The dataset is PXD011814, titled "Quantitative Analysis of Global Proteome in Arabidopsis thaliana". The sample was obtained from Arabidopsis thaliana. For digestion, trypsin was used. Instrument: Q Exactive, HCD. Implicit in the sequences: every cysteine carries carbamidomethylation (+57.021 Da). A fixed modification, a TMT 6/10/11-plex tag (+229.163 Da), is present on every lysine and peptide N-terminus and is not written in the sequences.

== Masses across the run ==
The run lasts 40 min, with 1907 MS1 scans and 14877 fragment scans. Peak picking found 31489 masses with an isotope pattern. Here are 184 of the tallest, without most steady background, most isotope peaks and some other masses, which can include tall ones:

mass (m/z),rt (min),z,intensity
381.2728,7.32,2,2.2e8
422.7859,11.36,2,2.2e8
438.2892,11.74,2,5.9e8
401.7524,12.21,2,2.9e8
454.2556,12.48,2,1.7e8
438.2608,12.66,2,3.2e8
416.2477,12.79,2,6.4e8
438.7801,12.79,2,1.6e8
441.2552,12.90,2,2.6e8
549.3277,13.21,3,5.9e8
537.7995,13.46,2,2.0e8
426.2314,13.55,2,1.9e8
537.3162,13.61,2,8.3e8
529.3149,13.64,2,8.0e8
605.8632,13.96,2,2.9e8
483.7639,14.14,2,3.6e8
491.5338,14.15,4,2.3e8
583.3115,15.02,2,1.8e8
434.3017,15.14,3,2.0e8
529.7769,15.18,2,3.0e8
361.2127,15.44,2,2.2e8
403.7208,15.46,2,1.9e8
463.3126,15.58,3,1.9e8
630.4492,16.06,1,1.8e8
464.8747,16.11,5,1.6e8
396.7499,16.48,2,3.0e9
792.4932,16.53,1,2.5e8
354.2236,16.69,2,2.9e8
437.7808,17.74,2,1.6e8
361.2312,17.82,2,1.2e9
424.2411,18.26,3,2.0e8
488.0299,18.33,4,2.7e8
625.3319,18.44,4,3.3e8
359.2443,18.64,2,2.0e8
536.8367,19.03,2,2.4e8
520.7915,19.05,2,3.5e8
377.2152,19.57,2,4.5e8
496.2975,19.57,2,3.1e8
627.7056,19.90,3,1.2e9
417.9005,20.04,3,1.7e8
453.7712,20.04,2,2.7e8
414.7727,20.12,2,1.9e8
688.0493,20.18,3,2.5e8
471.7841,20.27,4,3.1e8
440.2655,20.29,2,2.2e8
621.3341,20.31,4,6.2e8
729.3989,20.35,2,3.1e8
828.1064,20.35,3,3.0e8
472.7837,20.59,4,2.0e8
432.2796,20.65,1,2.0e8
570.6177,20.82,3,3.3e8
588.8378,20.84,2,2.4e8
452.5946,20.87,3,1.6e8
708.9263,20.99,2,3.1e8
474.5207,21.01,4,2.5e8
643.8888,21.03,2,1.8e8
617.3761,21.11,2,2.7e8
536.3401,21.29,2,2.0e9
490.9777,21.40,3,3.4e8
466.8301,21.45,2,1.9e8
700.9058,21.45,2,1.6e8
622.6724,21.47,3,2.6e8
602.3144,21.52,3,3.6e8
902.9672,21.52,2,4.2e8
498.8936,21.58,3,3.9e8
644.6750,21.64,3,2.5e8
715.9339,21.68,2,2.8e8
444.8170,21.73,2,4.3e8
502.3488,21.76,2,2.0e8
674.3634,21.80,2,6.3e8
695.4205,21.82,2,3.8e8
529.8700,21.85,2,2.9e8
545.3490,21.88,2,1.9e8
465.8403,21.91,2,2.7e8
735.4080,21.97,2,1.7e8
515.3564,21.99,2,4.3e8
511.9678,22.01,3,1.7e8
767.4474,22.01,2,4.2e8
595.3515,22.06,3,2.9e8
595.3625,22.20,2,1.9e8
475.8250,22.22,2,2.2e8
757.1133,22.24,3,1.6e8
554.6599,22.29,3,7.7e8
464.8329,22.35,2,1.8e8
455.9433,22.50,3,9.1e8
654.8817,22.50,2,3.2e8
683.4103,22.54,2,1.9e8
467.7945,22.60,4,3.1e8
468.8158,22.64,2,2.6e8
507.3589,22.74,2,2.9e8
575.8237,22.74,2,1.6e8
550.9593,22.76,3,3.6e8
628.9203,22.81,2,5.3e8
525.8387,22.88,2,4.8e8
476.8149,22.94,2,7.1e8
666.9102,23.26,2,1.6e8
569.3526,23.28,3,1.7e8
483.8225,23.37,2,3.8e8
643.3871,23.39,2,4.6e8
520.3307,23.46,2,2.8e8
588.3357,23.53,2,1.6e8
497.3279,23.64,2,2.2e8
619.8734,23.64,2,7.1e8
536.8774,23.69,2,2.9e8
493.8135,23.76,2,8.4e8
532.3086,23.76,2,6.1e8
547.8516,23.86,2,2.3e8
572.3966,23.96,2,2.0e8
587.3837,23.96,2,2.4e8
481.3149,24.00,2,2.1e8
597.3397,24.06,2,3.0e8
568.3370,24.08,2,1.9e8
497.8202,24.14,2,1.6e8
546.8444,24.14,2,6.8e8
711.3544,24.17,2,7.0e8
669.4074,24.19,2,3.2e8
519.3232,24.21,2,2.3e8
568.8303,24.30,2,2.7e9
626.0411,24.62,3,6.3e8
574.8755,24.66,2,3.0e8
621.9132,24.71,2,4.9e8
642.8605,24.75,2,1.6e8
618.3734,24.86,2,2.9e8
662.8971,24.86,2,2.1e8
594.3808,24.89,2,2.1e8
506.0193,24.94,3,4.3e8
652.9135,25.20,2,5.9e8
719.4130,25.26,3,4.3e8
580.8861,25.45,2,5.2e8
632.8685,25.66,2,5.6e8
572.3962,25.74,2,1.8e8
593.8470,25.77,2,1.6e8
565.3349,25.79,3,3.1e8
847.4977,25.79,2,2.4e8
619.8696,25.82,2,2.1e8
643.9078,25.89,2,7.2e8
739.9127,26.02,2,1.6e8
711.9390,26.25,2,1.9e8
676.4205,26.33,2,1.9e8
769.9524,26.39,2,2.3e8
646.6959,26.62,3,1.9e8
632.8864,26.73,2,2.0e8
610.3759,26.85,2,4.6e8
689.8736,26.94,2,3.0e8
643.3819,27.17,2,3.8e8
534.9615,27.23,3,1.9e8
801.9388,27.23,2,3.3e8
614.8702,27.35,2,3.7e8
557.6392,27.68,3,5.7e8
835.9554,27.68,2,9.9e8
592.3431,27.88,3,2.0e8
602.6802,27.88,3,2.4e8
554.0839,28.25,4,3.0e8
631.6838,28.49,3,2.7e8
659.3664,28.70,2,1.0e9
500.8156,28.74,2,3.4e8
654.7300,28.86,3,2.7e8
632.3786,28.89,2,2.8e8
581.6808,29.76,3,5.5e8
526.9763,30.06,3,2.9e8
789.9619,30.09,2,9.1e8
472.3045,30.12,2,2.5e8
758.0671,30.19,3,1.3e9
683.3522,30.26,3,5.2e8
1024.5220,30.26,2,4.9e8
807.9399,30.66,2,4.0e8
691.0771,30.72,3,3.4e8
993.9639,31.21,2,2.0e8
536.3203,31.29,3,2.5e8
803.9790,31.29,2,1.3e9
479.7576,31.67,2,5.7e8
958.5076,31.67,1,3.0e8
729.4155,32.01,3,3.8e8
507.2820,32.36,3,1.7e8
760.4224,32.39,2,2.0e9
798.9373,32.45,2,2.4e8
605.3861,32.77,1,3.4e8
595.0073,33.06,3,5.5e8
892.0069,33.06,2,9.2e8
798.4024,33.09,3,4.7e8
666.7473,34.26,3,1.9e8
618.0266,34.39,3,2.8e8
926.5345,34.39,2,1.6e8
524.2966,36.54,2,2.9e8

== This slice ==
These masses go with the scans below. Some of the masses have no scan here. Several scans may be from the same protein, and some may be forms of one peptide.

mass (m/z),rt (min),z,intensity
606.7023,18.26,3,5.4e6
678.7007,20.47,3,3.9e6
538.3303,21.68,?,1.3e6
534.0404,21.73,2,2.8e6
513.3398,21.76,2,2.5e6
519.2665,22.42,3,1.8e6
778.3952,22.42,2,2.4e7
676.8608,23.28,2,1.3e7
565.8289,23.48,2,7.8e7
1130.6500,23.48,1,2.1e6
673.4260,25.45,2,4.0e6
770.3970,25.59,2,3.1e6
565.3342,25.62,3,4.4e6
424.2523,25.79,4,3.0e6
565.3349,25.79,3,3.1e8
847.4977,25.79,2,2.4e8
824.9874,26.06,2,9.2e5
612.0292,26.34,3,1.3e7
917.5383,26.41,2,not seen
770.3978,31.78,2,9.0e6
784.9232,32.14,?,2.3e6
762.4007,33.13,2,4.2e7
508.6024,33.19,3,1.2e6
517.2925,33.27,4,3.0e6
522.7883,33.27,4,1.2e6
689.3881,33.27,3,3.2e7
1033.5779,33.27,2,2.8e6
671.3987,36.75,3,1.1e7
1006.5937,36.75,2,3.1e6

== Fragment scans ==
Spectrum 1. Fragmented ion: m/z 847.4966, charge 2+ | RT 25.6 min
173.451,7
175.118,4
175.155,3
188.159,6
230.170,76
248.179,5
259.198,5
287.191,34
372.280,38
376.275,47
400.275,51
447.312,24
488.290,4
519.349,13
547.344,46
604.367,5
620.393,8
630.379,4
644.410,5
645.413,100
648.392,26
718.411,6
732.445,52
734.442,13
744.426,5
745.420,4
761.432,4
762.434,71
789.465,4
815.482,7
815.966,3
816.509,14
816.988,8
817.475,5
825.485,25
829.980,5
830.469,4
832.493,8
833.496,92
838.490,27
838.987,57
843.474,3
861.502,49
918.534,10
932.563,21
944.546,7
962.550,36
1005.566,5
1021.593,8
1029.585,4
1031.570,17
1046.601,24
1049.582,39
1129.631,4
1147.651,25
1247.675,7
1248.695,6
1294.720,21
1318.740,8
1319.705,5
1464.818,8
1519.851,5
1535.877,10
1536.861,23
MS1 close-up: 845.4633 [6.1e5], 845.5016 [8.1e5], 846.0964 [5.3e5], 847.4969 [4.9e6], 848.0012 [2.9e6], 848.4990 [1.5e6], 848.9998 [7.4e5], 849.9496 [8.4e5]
What each peak is:
m/z 376.275: y1
m/z 447.312: y2
m/z 645.413: y4
m/z 732.445: y5
m/z 833.496: y6
m/z 932.563: y7
m/z 1046.601: y8
m/z 1147.651: y9
m/z 1294.720: y10
m/z 287.191: b1
m/z 400.275: b2
m/z 547.344: b3
m/z 648.392: b4
m/z 762.434: b5
m/z 861.502: b6
m/z 962.550: b7
m/z 1049.582: b8
m/z 1247.675: b10
m/z 815.482: y6-H2O
m/z 1029.585: y8-NH3
m/z 630.379: b4-H2O
m/z 744.426: b5-H2O
m/z 944.546: b7-H2O
m/z 1031.570: b8-H2O
m/z 259.198: a1
m/z 372.280: a2
m/z 519.349: a3
m/z 620.393: a4
m/z 734.442: a5
m/z 1021.593: a8
m/z 838.490: precursor-H2O^2
m/z 838.987: precursor-NH3^2
m/z 230.170: tag ion
Leading candidate: GIFTNVTSPTAK
Confidence: 99%

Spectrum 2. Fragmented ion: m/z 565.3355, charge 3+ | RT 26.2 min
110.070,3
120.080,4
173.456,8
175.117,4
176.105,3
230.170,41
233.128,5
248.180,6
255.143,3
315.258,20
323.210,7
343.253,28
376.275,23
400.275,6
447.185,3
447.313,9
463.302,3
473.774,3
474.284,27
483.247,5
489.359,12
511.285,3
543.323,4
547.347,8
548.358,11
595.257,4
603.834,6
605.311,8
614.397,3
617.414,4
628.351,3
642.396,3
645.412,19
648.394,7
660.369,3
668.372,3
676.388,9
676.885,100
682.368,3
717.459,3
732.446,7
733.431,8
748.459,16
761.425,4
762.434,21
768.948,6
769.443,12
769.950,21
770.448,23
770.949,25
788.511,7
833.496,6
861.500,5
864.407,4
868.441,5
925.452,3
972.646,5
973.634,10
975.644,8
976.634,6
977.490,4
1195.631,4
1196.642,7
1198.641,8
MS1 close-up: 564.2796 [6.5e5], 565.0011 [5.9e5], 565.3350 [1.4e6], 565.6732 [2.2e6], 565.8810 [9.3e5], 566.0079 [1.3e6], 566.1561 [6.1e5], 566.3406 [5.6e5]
The same neutral mass as scan 1, in a different charge state. The peaks in common include scan 1's b4, b5, b6, y1, y2, y4, y5 and y6.
What each peak is:
m/z 376.275: y1
m/z 447.313: y2
m/z 548.358: y3
m/z 645.412: y4
m/z 323.210: y4^2
m/z 732.446: y5
m/z 833.496: y6
m/z 400.275: b2
m/z 547.347: b3
m/z 648.394: b4
m/z 762.434: b5
m/z 861.500: b6
m/z 120.080: imm(F)
m/z 230.170: tag ion
Leading candidate: GIFTNVTSPTAK
Confidence: 98%

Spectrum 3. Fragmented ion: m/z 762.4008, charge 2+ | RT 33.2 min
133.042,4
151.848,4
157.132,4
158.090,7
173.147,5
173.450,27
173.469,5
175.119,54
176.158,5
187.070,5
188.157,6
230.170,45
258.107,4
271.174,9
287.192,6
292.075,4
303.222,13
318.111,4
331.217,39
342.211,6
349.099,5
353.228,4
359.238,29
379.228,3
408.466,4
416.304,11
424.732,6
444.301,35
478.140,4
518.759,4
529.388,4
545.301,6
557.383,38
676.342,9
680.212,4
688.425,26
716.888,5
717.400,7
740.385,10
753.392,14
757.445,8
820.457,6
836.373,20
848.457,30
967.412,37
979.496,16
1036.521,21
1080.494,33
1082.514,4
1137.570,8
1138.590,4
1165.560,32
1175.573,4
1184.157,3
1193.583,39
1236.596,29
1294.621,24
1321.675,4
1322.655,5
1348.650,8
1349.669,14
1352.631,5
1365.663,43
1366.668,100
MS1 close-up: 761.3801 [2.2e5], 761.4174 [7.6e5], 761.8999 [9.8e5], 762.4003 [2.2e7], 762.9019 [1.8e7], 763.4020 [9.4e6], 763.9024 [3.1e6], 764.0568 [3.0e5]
What each peak is:
m/z 175.119: y1
m/z 359.238: y3
m/z 545.301: y5
m/z 676.342: y6
m/z 836.373: y7
m/z 967.412: y8
m/z 1080.494: y9
m/z 1193.583: y10
m/z 331.217: b1
m/z 444.301: b2
m/z 557.383: b3
m/z 688.425: b4
m/z 848.457: b5
m/z 979.496: b6
m/z 1036.521: b7
m/z 1165.560: b8
m/z 1236.596: b9
m/z 1349.669: b10
m/z 158.090: y1-NH3
m/z 271.174: y2-NH3
m/z 342.211: y3-NH3
m/z 1175.573: y10-H2O
m/z 303.222: a1
m/z 416.304: a2
m/z 529.388: a3
m/z 820.457: a5
m/z 1137.570: a8
m/z 753.392: precursor-H2O^2
m/z 187.070: internal GE
m/z 258.107: internal GEA
m/z 292.075: internal MC
m/z 318.111: internal MGE
m/z 349.099: internal CMG
m/z 478.140: internal CMGE
m/z 133.042: imm(C(cam))
m/z 230.170: tag ion
Leading candidate: TLLMCMGEALR
Confidence: 99%

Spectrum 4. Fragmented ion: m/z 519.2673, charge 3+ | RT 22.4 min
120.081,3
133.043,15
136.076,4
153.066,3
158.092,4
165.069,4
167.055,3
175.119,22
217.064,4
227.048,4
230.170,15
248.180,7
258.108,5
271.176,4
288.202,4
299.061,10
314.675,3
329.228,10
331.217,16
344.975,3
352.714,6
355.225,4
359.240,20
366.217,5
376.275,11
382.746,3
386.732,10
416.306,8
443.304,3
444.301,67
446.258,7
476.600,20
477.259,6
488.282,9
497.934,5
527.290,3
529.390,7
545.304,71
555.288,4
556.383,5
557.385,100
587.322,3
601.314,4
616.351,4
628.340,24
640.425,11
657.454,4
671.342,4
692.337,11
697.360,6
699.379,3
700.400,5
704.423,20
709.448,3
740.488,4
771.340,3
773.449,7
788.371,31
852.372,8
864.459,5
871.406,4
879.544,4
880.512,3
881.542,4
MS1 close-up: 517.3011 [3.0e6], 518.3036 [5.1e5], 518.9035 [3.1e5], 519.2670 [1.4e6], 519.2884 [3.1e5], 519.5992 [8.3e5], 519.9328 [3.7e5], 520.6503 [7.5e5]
Compared with scan 3, the neutral mass is about 31.99 Da heavier. Shared peaks include scan 3's b1, b2, b3, y1, y3 and y5.
What each peak is:
m/z 175.119: y1
m/z 288.202: y2
m/z 359.240: y3
m/z 488.282: y4
m/z 545.304: y5
m/z 692.337: y6
m/z 852.372: y7
m/z 331.217: b1
m/z 444.301: b2
m/z 557.385: b3
m/z 704.423: b4
m/z 864.459: b5
m/z 158.092: y1-NH3
m/z 271.176: y2-NH3
m/z 527.290: y5-H2O
m/z 628.340: y6-CH4SO
m/z 788.371: y7-CH4SO
m/z 640.425: b4-CH4SO
m/z 416.306: a2
m/z 529.390: a3
m/z 497.934: precursor-CH4SO^3
m/z 258.108: internal GEA
m/z 133.043: imm(C(cam))
m/z 230.170: tag ion
Leading candidate: TLLM[+15.9949]CM[+15.9949]GEALR
Confidence: 99%

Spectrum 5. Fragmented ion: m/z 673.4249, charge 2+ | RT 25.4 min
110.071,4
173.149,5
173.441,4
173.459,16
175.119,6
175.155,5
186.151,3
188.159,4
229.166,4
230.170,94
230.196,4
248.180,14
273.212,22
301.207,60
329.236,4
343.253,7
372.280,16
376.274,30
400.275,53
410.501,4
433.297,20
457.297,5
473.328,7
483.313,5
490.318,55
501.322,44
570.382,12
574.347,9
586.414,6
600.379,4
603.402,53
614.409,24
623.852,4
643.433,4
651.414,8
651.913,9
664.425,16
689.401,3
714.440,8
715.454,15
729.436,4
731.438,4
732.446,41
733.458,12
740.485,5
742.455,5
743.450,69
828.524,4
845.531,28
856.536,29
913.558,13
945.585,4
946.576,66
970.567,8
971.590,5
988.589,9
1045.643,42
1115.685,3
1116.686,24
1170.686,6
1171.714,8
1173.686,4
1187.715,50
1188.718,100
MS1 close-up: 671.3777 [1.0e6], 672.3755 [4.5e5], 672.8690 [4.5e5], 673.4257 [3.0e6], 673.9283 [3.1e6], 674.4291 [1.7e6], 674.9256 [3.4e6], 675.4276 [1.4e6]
What each peak is:
m/z 376.274: y1
m/z 433.297: y2
m/z 490.318: y3
m/z 603.402: y4
m/z 732.446: y5
m/z 845.531: y6
m/z 946.576: y7
m/z 1045.643: y8
m/z 301.207: b1
m/z 400.275: b2
m/z 501.322: b3
m/z 614.409: b4
m/z 743.450: b5
m/z 856.536: b6
m/z 913.558: b7
m/z 970.567: b8
m/z 714.440: y5-H2O
m/z 483.313: b3-H2O
m/z 273.212: a1
m/z 372.280: a2
m/z 473.328: a3
m/z 586.414: a4
m/z 715.454: a5
m/z 664.425: precursor-H2O^2
m/z 230.170: tag ion
Leading candidate: AVTLELGGK
Confidence: 99%

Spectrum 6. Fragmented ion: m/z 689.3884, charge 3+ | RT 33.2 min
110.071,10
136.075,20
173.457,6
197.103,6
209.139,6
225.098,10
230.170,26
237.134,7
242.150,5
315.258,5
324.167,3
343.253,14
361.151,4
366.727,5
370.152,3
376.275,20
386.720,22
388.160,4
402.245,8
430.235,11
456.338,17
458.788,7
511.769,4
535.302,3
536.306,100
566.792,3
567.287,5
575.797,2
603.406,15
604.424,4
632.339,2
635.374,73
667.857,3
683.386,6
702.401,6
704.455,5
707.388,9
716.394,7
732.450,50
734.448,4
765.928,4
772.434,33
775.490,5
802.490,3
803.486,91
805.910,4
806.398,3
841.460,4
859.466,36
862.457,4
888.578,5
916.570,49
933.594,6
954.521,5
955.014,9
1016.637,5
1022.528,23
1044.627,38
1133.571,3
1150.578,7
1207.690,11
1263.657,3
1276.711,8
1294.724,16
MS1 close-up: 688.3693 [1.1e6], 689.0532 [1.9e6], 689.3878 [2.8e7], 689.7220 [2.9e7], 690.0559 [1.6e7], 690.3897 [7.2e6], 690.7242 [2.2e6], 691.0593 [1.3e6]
What each peak is:
m/z 376.275: y1
m/z 536.306: y2
m/z 635.374: y3
m/z 772.434: y4
m/z 386.720: y4^2
m/z 859.466: y5
m/z 430.235: y5^2
m/z 1022.528: y6
m/z 511.769: y6^2
m/z 1150.578: y7
m/z 575.797: y7^2
m/z 632.339: y8^2
m/z 667.857: y9^2
m/z 805.910: y11^2
m/z 862.457: y12^2
m/z 343.253: b1
m/z 456.338: b2
m/z 603.406: b3
m/z 732.450: b4
m/z 803.486: b5
m/z 916.570: b6
m/z 1044.627: b7
m/z 1207.690: b8
m/z 1294.724: b9
m/z 716.394: b10^2
m/z 765.928: b11^2
m/z 841.460: y5-H2O
m/z 566.792: y7-H2O^2
m/z 567.287: y7-NH3^2
m/z 1276.711: b9-H2O
m/z 707.388: b10-H2O^2
m/z 315.258: a1
m/z 704.455: a4
m/z 775.490: a5
m/z 888.578: a6
m/z 1016.637: a7
m/z 683.386: precursor-H2O^3
m/z 197.103: internal SH-CO
m/z 209.139: internal HV-CO
m/z 225.098: internal SH
m/z 237.134: internal HV
m/z 242.150: internal LQ
m/z 324.167: internal SHV
m/z 370.152: internal YSH-H2O
m/z 388.160: internal YSH
m/z 110.071: imm(H)
m/z 136.075: imm(Y)
m/z 230.170: tag ion
Leading candidate: LLFEALQYSHVCK
Confidence: 99%

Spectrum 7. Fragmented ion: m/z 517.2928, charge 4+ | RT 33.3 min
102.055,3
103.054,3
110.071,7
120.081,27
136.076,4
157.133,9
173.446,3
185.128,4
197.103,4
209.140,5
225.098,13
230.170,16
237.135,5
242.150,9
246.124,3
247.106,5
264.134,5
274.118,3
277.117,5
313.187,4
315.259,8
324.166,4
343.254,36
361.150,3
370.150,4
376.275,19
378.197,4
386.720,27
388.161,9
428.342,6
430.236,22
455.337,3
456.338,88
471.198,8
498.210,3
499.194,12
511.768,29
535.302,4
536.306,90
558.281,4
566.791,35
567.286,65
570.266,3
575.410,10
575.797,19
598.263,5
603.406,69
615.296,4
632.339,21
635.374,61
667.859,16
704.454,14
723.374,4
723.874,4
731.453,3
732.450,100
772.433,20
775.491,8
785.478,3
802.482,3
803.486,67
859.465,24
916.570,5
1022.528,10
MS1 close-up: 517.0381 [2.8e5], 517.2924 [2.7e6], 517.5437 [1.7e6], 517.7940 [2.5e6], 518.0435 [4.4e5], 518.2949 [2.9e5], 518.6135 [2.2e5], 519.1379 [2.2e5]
The same neutral mass as scan 6, in a different charge state and at about the same time. Recurring here: scan 6's y4^2, y5, y5^2, y6, y6^2, y7^2, y8^2 and y9^2.
What each peak is:
m/z 376.275: y1
m/z 536.306: y2
m/z 635.374: y3
m/z 772.433: y4
m/z 386.720: y4^2
m/z 859.465: y5
m/z 430.236: y5^2
m/z 1022.528: y6
m/z 511.768: y6^2
m/z 575.797: y7^2
m/z 632.339: y8^2
m/z 667.859: y9^2
m/z 343.254: b1
m/z 456.338: b2
m/z 603.406: b3
m/z 732.450: b4
m/z 803.486: b5
m/z 916.570: b6
m/z 566.791: y7-H2O^2
m/z 567.286: y7-NH3^2
m/z 723.374: y10-H2O^2
m/z 785.478: b5-H2O
m/z 315.259: a1
m/z 428.342: a2
m/z 575.410: a3
m/z 704.454: a4
m/z 775.491: a5
m/z 157.133: internal AL-CO
m/z 185.128: internal AL
m/z 197.103: internal SH-CO
m/z 209.140: internal HV-CO
m/z 225.098: internal SH
m/z 237.135: internal HV
m/z 242.150: internal LQ
m/z 277.117: internal FE
m/z 313.187: internal ALQ
m/z 324.166: internal SHV
m/z 370.150: internal YSH-H2O
m/z 388.161: internal YSH
m/z 102.055: imm(E)
m/z 110.071: imm(H)
m/z 120.081: imm(F)
m/z 136.076: imm(Y)
m/z 230.170: tag ion
m/z 723.874: y10-H2O^2 13C
Leading candidate: LLFEALQYSHVCK
Confidence: 99%

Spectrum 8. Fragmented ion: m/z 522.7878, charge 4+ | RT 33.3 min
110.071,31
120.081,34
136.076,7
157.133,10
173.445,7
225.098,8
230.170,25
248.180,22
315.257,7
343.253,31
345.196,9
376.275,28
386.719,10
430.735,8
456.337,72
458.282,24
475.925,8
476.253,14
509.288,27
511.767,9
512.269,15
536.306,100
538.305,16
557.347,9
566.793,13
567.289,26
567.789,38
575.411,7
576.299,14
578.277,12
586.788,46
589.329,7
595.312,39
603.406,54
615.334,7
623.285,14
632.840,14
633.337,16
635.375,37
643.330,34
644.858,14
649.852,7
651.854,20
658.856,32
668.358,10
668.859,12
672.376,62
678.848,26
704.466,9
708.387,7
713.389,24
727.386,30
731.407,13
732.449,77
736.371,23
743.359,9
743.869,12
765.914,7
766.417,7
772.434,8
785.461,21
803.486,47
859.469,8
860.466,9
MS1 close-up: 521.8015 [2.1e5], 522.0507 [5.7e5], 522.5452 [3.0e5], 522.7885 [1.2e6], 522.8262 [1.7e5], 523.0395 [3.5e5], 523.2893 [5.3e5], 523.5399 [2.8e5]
What each peak is: -
Leading candidate: no peptide assigned

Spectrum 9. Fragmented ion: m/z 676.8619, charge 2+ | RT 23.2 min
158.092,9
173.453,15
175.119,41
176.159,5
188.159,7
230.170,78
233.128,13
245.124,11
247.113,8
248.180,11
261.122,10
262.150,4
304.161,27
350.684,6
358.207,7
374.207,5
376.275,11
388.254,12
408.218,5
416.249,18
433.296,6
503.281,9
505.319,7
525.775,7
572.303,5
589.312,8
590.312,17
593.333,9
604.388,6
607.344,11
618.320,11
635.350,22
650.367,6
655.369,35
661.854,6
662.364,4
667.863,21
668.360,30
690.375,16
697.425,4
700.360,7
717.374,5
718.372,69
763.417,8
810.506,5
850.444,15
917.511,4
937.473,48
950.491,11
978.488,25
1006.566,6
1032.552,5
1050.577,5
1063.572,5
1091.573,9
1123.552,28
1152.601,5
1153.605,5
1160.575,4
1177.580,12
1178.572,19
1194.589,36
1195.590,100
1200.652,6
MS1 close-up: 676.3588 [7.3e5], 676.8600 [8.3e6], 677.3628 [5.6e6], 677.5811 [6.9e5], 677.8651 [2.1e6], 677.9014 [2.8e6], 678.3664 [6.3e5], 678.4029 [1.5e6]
What each peak is:
m/z 175.119: y1
m/z 262.150: y2
m/z 635.350: y5
m/z 850.444: y7
m/z 937.473: y8
m/z 416.249: b1
m/z 503.281: b2
m/z 590.312: b3
m/z 718.372: b4
m/z 978.488: b6
m/z 1091.573: b7
m/z 158.092: y1-NH3
m/z 245.124: y2-NH3
m/z 358.207: y3-NH3
m/z 618.320: y5-NH3
m/z 572.303: b3-H2O
m/z 700.360: b4-H2O
m/z 388.254: a1
m/z 690.375: a4
m/z 950.491: a6
m/z 1063.572: a7
m/z 233.128: internal PY-CO
m/z 261.122: internal PY
m/z 374.207: internal PYL
m/z 230.170: tag ion
Leading candidate: WSSQPYLSR
Confidence: 99%

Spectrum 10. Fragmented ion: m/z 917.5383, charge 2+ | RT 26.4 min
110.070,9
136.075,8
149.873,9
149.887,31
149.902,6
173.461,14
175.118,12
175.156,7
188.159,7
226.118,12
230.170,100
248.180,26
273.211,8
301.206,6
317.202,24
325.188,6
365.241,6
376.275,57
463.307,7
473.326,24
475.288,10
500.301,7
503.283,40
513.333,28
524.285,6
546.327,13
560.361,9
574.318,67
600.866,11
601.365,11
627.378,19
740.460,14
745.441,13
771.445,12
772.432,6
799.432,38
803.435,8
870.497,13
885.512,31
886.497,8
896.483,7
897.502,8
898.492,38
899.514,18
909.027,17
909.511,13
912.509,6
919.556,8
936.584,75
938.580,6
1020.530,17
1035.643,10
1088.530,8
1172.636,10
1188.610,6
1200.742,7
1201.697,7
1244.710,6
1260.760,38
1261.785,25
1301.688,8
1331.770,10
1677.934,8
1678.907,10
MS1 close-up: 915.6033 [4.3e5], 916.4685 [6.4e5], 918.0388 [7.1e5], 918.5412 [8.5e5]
What each peak is:
m/z 376.275: y1
m/z 513.333: y2
m/z 627.378: y3
m/z 740.460: y4
m/z 936.584: y6
m/z 1035.643: y7
m/z 1260.760: y9
m/z 317.202: b1
m/z 503.283: b2
m/z 574.318: b3
m/z 799.432: b5
m/z 898.492: b6
m/z 919.556: y6-NH3
m/z 475.288: a2
m/z 546.327: a3
m/z 870.497: a6
m/z 909.027: precursor-NH3^2
m/z 226.118: internal PQ
m/z 325.188: internal PQV
m/z 110.070: imm(H)
m/z 230.170: tag ion
Leading candidate: SWAPQVPVLNHK
Confidence: 99%

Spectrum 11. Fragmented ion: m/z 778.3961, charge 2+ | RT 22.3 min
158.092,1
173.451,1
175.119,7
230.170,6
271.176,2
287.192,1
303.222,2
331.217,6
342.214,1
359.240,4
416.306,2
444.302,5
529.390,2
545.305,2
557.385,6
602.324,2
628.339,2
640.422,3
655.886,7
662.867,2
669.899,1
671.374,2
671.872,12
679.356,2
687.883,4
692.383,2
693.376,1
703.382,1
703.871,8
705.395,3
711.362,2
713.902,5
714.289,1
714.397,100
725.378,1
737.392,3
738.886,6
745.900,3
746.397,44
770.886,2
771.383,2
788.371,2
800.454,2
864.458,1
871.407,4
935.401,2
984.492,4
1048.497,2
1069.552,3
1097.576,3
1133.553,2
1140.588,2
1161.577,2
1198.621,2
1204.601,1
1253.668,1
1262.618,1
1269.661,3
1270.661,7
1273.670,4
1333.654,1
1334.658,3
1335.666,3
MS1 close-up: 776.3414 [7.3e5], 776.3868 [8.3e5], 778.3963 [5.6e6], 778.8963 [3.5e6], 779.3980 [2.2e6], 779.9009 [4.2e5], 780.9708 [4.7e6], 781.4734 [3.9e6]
The same neutral mass as scan 4, in a different charge state and at about the same time. Recurring here: that scan's b1, b2, b3, b5, y1, y3 and y5.
What each peak is:
m/z 175.119: y1
m/z 359.240: y3
m/z 545.305: y5
m/z 331.217: b1
m/z 444.302: b2
m/z 557.385: b3
m/z 864.458: b5
m/z 158.092: y1-NH3
m/z 271.176: y2-NH3
m/z 342.214: y3-NH3
m/z 628.339: y6-CH4SO
m/z 788.371: y7-CH4SO
m/z 935.401: y8-CH4SO
m/z 1048.497: y9-CH4SO
m/z 1161.577: y10-CH4SO
m/z 640.422: b4-CH4SO
m/z 800.454: b5-CH4SO
m/z 1133.553: b8-CH4SO
m/z 303.222: a1
m/z 416.306: a2
m/z 529.390: a3
m/z 746.397: precursor-CH4SO^2
m/z 230.170: tag ion
Leading candidate: TLLM[+15.9949]CM[+15.9949]GEALR
Confidence: 90%

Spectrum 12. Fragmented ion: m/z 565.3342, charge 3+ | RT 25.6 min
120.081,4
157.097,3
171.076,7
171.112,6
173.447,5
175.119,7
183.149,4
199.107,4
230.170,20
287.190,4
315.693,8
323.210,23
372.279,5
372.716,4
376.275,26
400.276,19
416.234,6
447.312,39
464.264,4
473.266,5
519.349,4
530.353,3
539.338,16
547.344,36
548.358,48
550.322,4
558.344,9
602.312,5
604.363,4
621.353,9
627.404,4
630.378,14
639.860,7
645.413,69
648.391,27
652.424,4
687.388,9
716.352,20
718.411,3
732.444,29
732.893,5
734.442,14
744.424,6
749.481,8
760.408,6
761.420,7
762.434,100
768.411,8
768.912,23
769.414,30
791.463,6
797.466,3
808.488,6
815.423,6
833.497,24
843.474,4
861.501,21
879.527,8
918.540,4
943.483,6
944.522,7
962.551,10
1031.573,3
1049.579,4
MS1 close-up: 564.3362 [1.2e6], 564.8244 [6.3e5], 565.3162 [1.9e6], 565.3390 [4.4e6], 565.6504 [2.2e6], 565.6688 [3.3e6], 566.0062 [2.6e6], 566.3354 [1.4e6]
Same neutral mass as scan 1, in a different charge state and at about the same time. Shared peaks include that scan's b6, b7, b8, y1, y2, y4, y5 and y6.
What each peak is:
m/z 376.275: y1
m/z 447.312: y2
m/z 548.358: y3
m/z 645.413: y4
m/z 323.210: y4^2
m/z 732.444: y5
m/z 833.497: y6
m/z 287.190: b1
m/z 400.276: b2
m/z 547.344: b3
m/z 648.391: b4
m/z 762.434: b5
m/z 861.501: b6
m/z 962.551: b7
m/z 1049.579: b8
m/z 530.353: y3-H2O
m/z 627.404: y4-H2O
m/z 630.378: b4-H2O
m/z 744.424: b5-H2O
m/z 1031.573: b8-H2O
m/z 372.279: a2
m/z 519.349: a3
m/z 734.442: a5
m/z 171.112: internal PT-CO
m/z 199.107: internal PT
m/z 120.081: imm(F)
m/z 230.170: tag ion
Leading candidate: GIFTNVTSPTAK
Confidence: 99%

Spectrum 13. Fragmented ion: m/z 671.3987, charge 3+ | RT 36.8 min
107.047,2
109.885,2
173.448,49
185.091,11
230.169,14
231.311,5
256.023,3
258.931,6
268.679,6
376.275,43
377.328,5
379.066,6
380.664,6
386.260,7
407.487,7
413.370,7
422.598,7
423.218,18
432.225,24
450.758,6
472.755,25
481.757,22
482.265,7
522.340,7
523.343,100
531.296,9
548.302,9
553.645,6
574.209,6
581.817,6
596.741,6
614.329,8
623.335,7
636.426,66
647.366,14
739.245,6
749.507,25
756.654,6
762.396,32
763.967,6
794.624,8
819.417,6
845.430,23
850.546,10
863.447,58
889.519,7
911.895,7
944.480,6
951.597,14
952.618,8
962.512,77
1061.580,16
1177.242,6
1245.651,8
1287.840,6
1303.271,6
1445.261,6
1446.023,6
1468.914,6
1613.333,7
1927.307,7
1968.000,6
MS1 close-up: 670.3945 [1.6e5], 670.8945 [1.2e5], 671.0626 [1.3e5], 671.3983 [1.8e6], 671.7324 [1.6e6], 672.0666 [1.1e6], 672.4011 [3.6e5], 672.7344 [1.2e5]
What each peak is:
m/z 376.275: y1
m/z 523.343: y2
m/z 636.426: y3
m/z 749.507: y4
m/z 951.597: y6
m/z 548.302: b3
m/z 647.366: b4
m/z 762.396: b5
m/z 863.447: b6
m/z 962.512: b7
m/z 1061.580: b8
m/z 845.430: b6-H2O
m/z 230.169: tag ion
Leading candidate: NFGVDTVVTTLIFK
Confidence: 99%

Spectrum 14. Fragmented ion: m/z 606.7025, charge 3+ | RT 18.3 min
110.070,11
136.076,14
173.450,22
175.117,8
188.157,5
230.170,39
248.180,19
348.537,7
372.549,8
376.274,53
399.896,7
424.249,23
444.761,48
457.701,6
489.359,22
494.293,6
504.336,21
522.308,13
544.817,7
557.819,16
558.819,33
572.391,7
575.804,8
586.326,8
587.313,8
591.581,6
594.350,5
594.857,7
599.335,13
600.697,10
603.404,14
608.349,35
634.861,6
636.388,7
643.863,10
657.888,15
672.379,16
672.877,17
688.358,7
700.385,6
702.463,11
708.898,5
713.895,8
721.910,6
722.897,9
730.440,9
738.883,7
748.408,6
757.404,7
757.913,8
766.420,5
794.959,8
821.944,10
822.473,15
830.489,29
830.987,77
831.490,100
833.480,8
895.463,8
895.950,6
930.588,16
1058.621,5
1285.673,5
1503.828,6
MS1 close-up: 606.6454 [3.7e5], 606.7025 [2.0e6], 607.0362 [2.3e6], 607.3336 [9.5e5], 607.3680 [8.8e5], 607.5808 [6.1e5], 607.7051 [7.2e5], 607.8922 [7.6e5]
What each peak is:
m/z 376.274: y1
m/z 504.336: y2
m/z 603.404: y3
m/z 702.463: y4
m/z 930.588: y6
m/z 730.440: y9^2
m/z 444.761: b4^2
m/z 494.293: b5^2
m/z 558.819: b6^2
m/z 608.349: b7^2
m/z 657.888: b8^2
m/z 721.910: b9^2
m/z 600.697: precursor-H2O^3
m/z 230.170: tag ion
Leading candidate: EGKDVEVVQK
Confidence: 99%

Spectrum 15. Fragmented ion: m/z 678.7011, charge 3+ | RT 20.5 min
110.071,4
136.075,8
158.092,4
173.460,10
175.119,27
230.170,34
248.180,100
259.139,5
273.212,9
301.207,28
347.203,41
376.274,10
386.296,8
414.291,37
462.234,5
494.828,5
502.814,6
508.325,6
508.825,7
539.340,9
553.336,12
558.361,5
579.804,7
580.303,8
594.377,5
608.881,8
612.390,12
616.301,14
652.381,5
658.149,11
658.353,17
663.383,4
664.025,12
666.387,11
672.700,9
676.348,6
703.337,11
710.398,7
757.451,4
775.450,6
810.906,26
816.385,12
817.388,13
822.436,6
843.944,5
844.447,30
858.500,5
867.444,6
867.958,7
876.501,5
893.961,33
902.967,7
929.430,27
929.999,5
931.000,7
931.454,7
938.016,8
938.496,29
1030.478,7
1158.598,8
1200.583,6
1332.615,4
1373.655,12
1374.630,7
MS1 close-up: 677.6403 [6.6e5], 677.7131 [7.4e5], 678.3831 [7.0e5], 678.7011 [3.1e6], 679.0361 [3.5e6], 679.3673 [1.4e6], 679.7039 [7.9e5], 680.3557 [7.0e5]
What each peak is: -
Leading candidate: no confident match

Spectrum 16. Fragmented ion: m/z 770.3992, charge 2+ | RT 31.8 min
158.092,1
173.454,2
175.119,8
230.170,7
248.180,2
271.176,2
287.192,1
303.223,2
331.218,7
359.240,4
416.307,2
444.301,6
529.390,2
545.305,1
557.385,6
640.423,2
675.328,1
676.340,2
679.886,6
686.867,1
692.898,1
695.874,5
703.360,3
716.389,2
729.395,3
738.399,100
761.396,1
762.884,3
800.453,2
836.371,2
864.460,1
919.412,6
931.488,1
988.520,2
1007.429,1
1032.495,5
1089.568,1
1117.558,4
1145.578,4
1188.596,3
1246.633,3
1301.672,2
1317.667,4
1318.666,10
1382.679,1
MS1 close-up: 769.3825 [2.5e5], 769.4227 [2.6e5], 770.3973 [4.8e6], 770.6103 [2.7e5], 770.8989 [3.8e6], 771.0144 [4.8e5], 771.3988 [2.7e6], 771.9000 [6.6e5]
Against scan 11, the neutral mass is about 15.99 Da lighter. Shared peaks include that scan's b1, b2, b3, y1, y3 and y5.
What each peak is:
m/z 175.119: y1
m/z 359.240: y3
m/z 545.305: y5
m/z 676.340: y6
m/z 836.371: y7
m/z 331.218: b1
m/z 444.301: b2
m/z 557.385: b3
m/z 158.092: y1-NH3
m/z 271.176: y2-NH3
m/z 919.412: y8-CH4SO
m/z 1032.495: y9-CH4SO
m/z 1145.578: y10-CH4SO
m/z 640.423: b4-CH4SO
m/z 800.453: b5-CH4SO
m/z 931.488: b6-CH4SO
m/z 988.520: b7-CH4SO
m/z 1117.558: b8-CH4SO
m/z 1188.596: b9-CH4SO
m/z 1301.672: b10-CH4SO
m/z 303.223: a1
m/z 416.307: a2
m/z 529.390: a3
m/z 738.399: precursor-CH4SO^2
m/z 761.396: precursor-H2O^2
m/z 230.170: tag ion
Leading candidate: TLLM[+15.9949]CMGEALR
Confidence: 99%

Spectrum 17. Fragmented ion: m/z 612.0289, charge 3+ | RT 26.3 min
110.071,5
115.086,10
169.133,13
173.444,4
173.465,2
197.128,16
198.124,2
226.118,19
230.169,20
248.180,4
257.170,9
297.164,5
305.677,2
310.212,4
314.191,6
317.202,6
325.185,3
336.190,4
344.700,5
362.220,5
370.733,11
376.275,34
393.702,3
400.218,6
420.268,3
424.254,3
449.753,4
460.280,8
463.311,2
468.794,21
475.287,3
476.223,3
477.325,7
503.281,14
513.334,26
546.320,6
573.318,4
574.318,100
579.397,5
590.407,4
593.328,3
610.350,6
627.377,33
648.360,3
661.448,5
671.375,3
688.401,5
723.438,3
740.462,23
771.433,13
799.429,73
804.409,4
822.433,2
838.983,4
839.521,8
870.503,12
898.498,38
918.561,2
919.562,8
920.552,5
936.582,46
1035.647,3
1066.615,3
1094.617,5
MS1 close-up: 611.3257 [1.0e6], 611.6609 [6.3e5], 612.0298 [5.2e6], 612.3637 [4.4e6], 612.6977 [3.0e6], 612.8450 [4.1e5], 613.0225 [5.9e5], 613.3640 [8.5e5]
Same neutral mass as scan 10, in a different charge state and at about the same time. The peaks in common include scan 10's b5, b6, y1, y2, y3, y4, y6 and y7.
What each peak is:
m/z 376.275: y1
m/z 513.334: y2
m/z 257.170: y2^2
m/z 627.377: y3
m/z 314.191: y3^2
m/z 740.462: y4
m/z 370.733: y4^2
m/z 839.521: y5
m/z 420.268: y5^2
m/z 936.582: y6
m/z 468.794: y6^2
m/z 1035.647: y7
m/z 317.202: b1
m/z 503.281: b2
m/z 574.318: b3
m/z 671.375: b4
m/z 799.429: b5
m/z 898.498: b6
m/z 1094.617: b8
m/z 610.350: y3-NH3
m/z 305.677: y3-NH3^2
m/z 723.438: y4-NH3
m/z 362.220: y4-NH3^2
m/z 919.562: y6-NH3
m/z 460.280: y6-NH3^2
m/z 475.287: a2
m/z 546.320: a3
m/z 771.433: a5
m/z 870.503: a6
m/z 169.133: internal VP-CO
m/z 197.128: internal VP
m/z 198.124: internal PQ-CO
m/z 226.118: internal PQ
m/z 310.212: internal PVL
m/z 325.185: internal PQV
m/z 424.254: internal QVPV
m/z 110.071: imm(H)
m/z 230.169: tag ion
Leading candidate: SWAPQVPVLNHK
Confidence: 99%

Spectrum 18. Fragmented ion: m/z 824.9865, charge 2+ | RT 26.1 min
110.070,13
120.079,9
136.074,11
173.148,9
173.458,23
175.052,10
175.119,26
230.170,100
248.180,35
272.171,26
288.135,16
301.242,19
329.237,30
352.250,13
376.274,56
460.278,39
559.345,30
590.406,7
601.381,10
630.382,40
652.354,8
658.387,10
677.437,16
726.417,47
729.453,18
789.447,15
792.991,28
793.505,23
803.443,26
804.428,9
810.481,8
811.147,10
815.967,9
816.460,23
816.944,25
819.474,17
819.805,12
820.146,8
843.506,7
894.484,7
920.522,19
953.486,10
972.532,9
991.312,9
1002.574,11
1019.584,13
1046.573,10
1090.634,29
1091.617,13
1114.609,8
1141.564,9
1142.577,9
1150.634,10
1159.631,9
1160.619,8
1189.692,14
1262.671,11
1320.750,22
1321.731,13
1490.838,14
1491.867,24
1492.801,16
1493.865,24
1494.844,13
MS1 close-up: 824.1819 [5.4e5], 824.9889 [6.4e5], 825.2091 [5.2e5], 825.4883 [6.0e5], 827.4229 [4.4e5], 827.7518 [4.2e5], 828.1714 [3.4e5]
What each peak is:
m/z 376.274: y1
m/z 590.406: y3
m/z 677.437: y4
m/z 920.522: y6
m/z 1019.584: y7
m/z 1090.634: y8
m/z 1189.692: y9
m/z 1320.750: y10
m/z 329.237: b1
m/z 460.278: b2
m/z 559.345: b3
m/z 630.382: b4
m/z 729.453: b5
m/z 843.506: b6
m/z 972.532: b7
m/z 1160.619: b9
m/z 789.447: y5-NH3
m/z 1002.574: y7-NH3
m/z 652.354: y10-NH3^2
m/z 301.242: a1
m/z 230.170: tag ion
Leading candidate: VMVAVNESTLK
Confidence: 99%

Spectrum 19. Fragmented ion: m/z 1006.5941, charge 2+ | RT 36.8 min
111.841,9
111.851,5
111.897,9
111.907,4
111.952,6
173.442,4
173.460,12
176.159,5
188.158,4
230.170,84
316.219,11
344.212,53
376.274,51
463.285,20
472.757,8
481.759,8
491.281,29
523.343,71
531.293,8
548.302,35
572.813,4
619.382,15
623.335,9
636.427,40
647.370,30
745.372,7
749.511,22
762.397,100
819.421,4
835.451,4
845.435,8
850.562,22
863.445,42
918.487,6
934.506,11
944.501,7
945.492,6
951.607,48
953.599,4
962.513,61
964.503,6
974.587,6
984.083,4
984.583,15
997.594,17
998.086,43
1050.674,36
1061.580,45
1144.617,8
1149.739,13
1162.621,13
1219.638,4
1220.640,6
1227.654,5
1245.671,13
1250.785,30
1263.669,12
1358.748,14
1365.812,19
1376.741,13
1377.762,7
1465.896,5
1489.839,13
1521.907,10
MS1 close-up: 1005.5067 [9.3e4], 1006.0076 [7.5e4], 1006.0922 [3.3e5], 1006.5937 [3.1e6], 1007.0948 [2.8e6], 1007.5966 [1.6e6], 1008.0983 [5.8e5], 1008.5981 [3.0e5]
Same neutral mass as scan 13, at another charge and at about the same time. The peaks in common include that scan's b6, b7, b8, y1, y2, y3, y4 and y6.
What each peak is:
m/z 376.274: y1
m/z 523.343: y2
m/z 636.427: y3
m/z 749.511: y4
m/z 850.562: y5
m/z 951.607: y6
m/z 1050.674: y7
m/z 1149.739: y8
m/z 1250.785: y9
m/z 1365.812: y10
m/z 1521.907: y12
m/z 344.212: b1
m/z 491.281: b2
m/z 548.302: b3
m/z 647.370: b4
m/z 762.397: b5
m/z 863.445: b6
m/z 962.513: b7
m/z 1061.580: b8
m/z 1162.621: b9
m/z 1263.669: b10
m/z 1489.839: b12
m/z 745.372: b5-NH3
m/z 845.435: b6-H2O
m/z 944.501: b7-H2O
m/z 945.492: b7-NH3
m/z 1144.617: b9-H2O
m/z 1245.671: b10-H2O
m/z 1358.748: b11-H2O
m/z 316.219: a1
m/z 463.285: a2
m/z 835.451: a6
m/z 997.594: precursor-H2O^2
m/z 998.086: precursor-NH3^2
m/z 230.170: tag ion
Leading candidate: NFGVDTVVTTLIFK
Confidence: 99%

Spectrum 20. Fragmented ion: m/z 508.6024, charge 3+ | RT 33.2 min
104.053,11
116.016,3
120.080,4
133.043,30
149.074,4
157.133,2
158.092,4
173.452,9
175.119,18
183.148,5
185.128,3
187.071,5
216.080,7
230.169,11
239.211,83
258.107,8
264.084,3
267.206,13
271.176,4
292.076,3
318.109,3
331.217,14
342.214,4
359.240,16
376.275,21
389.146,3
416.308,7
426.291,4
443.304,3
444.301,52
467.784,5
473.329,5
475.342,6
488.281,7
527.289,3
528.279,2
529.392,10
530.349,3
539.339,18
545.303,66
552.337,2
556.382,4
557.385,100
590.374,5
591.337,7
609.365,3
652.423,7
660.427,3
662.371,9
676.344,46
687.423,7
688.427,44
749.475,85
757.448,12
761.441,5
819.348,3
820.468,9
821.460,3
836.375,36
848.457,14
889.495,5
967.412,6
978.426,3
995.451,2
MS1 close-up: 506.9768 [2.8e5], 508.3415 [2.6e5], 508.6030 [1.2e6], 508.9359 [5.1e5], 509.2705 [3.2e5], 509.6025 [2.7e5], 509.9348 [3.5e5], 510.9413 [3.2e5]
The same neutral mass as scan 3, at another charge and at about the same time. The peaks in common include that scan's b4, b5, y1, y3, y5, y6, y7 and y8.
What each peak is:
m/z 175.119: y1
m/z 359.240: y3
m/z 488.281: y4
m/z 545.303: y5
m/z 676.344: y6
m/z 836.375: y7
m/z 967.412: y8
m/z 331.217: b1
m/z 444.301: b2
m/z 557.385: b3
m/z 688.427: b4
m/z 848.457: b5
m/z 158.092: y1-NH3
m/z 271.176: y2-NH3
m/z 342.214: y3-NH3
m/z 527.289: y5-H2O
m/z 528.279: y5-NH3
m/z 819.348: y7-NH3
m/z 426.291: b2-H2O
m/z 416.308: a2
m/z 529.392: a3
m/z 660.427: a4
m/z 157.133: internal AL-CO
m/z 185.128: internal AL
m/z 187.071: internal GE
m/z 258.107: internal GEA
m/z 264.084: internal MC-CO
m/z 292.076: internal MC
m/z 318.109: internal MGE
m/z 389.146: internal MGEA
m/z 104.053: imm(M)
m/z 133.043: imm(C(cam))
m/z 230.169: tag ion
Leading candidate: TLLMCMGEALR
Confidence: 99%

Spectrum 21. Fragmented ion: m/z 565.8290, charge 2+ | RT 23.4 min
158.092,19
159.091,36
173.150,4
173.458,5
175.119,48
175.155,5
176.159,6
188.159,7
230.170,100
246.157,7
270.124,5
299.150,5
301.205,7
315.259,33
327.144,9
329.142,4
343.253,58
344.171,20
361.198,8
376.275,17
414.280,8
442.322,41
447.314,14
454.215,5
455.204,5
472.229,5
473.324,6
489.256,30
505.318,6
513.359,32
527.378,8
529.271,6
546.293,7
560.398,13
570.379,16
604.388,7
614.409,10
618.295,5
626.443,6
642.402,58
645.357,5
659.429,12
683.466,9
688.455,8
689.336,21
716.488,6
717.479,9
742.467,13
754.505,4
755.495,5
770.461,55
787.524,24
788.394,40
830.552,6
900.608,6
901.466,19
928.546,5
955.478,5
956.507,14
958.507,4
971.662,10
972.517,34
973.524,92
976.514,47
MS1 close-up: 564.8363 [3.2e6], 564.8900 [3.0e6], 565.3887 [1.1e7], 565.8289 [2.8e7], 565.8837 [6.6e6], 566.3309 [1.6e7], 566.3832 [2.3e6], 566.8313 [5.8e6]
What each peak is:
m/z 175.119: y1
m/z 361.198: y2
m/z 489.256: y3
m/z 618.295: y4
m/z 689.336: y5
m/z 343.253: b1
m/z 442.322: b2
m/z 513.359: b3
m/z 642.402: b4
m/z 770.461: b5
m/z 158.092: y1-NH3
m/z 344.171: y2-NH3
m/z 472.229: y3-NH3
m/z 315.259: a1
m/z 614.409: a4
m/z 742.467: a5
m/z 329.142: internal AEQ
m/z 159.091: imm(W)
m/z 230.170: tag ion
Leading candidate: LVAEQWR
Confidence: 99%

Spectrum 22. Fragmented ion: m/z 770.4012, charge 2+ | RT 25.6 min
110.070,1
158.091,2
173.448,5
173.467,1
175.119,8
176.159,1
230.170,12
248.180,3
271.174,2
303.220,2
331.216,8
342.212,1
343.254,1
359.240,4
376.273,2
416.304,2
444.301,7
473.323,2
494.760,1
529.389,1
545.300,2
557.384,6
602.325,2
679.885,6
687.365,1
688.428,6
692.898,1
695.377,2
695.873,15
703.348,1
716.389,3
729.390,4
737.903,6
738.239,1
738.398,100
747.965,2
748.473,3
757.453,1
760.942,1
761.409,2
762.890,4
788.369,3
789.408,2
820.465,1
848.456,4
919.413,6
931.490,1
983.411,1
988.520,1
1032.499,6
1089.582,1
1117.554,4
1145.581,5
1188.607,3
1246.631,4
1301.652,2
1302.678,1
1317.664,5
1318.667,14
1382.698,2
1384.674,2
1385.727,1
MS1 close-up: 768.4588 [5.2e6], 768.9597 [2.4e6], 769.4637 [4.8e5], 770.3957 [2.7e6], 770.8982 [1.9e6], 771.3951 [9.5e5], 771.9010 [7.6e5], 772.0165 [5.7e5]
The same precursor as scan 16, but 6 min earlier. A modification may sit on another residue here, which would move the fragments between the two sites. The peaks in common include scan 16's b1, b2, b3, y1, y3 and y5.
What each peak is:
m/z 175.119: y1
m/z 359.240: y3
m/z 545.300: y5
m/z 983.411: y8
m/z 331.216: b1
m/z 444.301: b2
m/z 557.384: b3
m/z 688.428: b4
m/z 848.456: b5
m/z 158.091: y1-NH3
m/z 271.174: y2-NH3
m/z 342.212: y3-NH3
m/z 788.369: y7-CH4SO
m/z 919.413: y8-CH4SO
m/z 1032.499: y9-CH4SO
m/z 1145.581: y10-CH4SO
m/z 931.490: b6-CH4SO
m/z 988.520: b7-CH4SO
m/z 1117.554: b8-CH4SO
m/z 303.220: a1
m/z 416.304: a2
m/z 529.389: a3
m/z 820.465: a5
m/z 738.398: precursor-CH4SO^2
m/z 230.170: tag ion
Leading candidate: TLLMCM[+15.9949]GEALR
Confidence: 99%

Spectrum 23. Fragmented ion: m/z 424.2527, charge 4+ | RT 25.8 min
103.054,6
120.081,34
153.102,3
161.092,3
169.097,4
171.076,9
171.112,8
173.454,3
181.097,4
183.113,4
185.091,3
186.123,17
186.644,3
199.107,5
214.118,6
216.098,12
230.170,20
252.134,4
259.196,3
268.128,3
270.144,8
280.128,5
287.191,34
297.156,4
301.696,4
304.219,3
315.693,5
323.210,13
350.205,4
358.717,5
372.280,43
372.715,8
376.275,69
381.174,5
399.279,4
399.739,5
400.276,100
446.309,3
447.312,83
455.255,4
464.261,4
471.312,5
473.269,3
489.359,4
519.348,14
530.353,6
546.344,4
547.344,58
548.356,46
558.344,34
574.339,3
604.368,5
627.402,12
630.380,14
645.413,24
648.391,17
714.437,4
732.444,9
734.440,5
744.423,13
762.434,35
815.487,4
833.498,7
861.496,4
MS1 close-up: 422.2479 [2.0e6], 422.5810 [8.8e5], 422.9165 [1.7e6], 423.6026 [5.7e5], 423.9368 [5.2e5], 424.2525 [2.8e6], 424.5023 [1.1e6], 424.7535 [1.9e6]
Same neutral mass as scan 12, at another charge and at about the same time. The peaks in common include scan 12's b6, y1, y2, y3, y4, y4^2, y5 and y6.
What each peak is:
m/z 376.275: y1
m/z 447.312: y2
m/z 548.356: y3
m/z 645.413: y4
m/z 323.210: y4^2
m/z 732.444: y5
m/z 833.498: y6
m/z 287.191: b1
m/z 400.276: b2
m/z 547.344: b3
m/z 648.391: b4
m/z 762.434: b5
m/z 861.496: b6
m/z 530.353: y3-H2O
m/z 627.402: y4-H2O
m/z 714.437: y5-H2O
m/z 815.487: y6-H2O
m/z 630.380: b4-H2O
m/z 744.423: b5-H2O
m/z 259.196: a1
m/z 372.280: a2
m/z 519.348: a3
m/z 734.440: a5
m/z 171.112: internal PT-CO
m/z 181.097: internal PT-H2O
m/z 185.091: internal SP
m/z 186.123: internal NV-CO
m/z 199.107: internal PT
m/z 214.118: internal NV
m/z 216.098: internal TN
m/z 252.134: internal PTA-H2O
m/z 270.144: internal PTA
m/z 120.081: imm(F)
m/z 230.170: tag ion
Leading candidate: GIFTNVTSPTAK
Confidence: 99%

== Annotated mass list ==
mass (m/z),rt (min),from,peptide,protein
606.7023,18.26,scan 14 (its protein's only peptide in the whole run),EGKDVEVVQK,PLC2 (rests on one peptide)
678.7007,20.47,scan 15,unknown,-
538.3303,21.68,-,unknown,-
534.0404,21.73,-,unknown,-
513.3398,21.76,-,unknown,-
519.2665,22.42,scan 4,TLLM[+15.9949]CM[+15.9949]GEALR,At3g55800
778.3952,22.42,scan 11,TLLM[+15.9949]CM[+15.9949]GEALR,At3g55800
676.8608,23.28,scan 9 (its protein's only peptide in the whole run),WSSQPYLSR,hypothetical protein (A0A5S9X0A3) (rests on one peptide)
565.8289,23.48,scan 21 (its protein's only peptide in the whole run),LVAEQWR,hypothetical protein (A0A7G2EFF7) (rests on one peptide)
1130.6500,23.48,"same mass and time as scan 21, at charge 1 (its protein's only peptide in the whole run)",LVAEQWR,hypothetical protein (A0A7G2EFF7) (rests on one peptide)
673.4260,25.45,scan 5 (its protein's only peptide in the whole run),AVTLELGGK,ALDH2B7 (rests on one peptide)
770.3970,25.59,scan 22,TLLMCM[+15.9949]GEALR,At3g55800
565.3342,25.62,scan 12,GIFTNVTSPTAK,At3g55800
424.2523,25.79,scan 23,GIFTNVTSPTAK,At3g55800
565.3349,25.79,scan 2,GIFTNVTSPTAK,At3g55800
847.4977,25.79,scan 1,GIFTNVTSPTAK,At3g55800
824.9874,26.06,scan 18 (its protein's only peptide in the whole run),VMVAVNESTLK,UspA domain-containing protein (A0A654G180) (rests on one peptide)
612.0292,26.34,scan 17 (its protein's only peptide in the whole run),SWAPQVPVLNHK,UGT88A1 (rests on one peptide)
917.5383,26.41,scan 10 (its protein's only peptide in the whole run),SWAPQVPVLNHK,UGT88A1 (rests on one peptide)
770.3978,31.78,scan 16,TLLM[+15.9949]CMGEALR,At3g55800
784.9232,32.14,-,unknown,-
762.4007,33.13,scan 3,TLLMCMGEALR,At3g55800
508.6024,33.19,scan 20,TLLMCMGEALR,At3g55800
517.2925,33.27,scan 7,LLFEALQYSHVCK,At3g55800
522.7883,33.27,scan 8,unknown,-
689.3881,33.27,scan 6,LLFEALQYSHVCK,At3g55800
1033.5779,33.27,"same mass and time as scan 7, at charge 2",LLFEALQYSHVCK,At3g55800
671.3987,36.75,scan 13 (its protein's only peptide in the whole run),NFGVDTVVTTLIFK,JAL34 (rests on one peptide)
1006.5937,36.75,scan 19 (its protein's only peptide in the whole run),NFGVDTVVTTLIFK,JAL34 (rests on one peptide)

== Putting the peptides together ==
- Scans 1, 2, 3, 4, 6, 7, 11, 12, 16, 20, 22 and 23: 3 peptides of Sedoheptulose-1,7-bisphosphatase, chloroplastic (At3g55800, P46283). These scans cover residues 95-105, 139-151 and 308-319 of its 393 residues.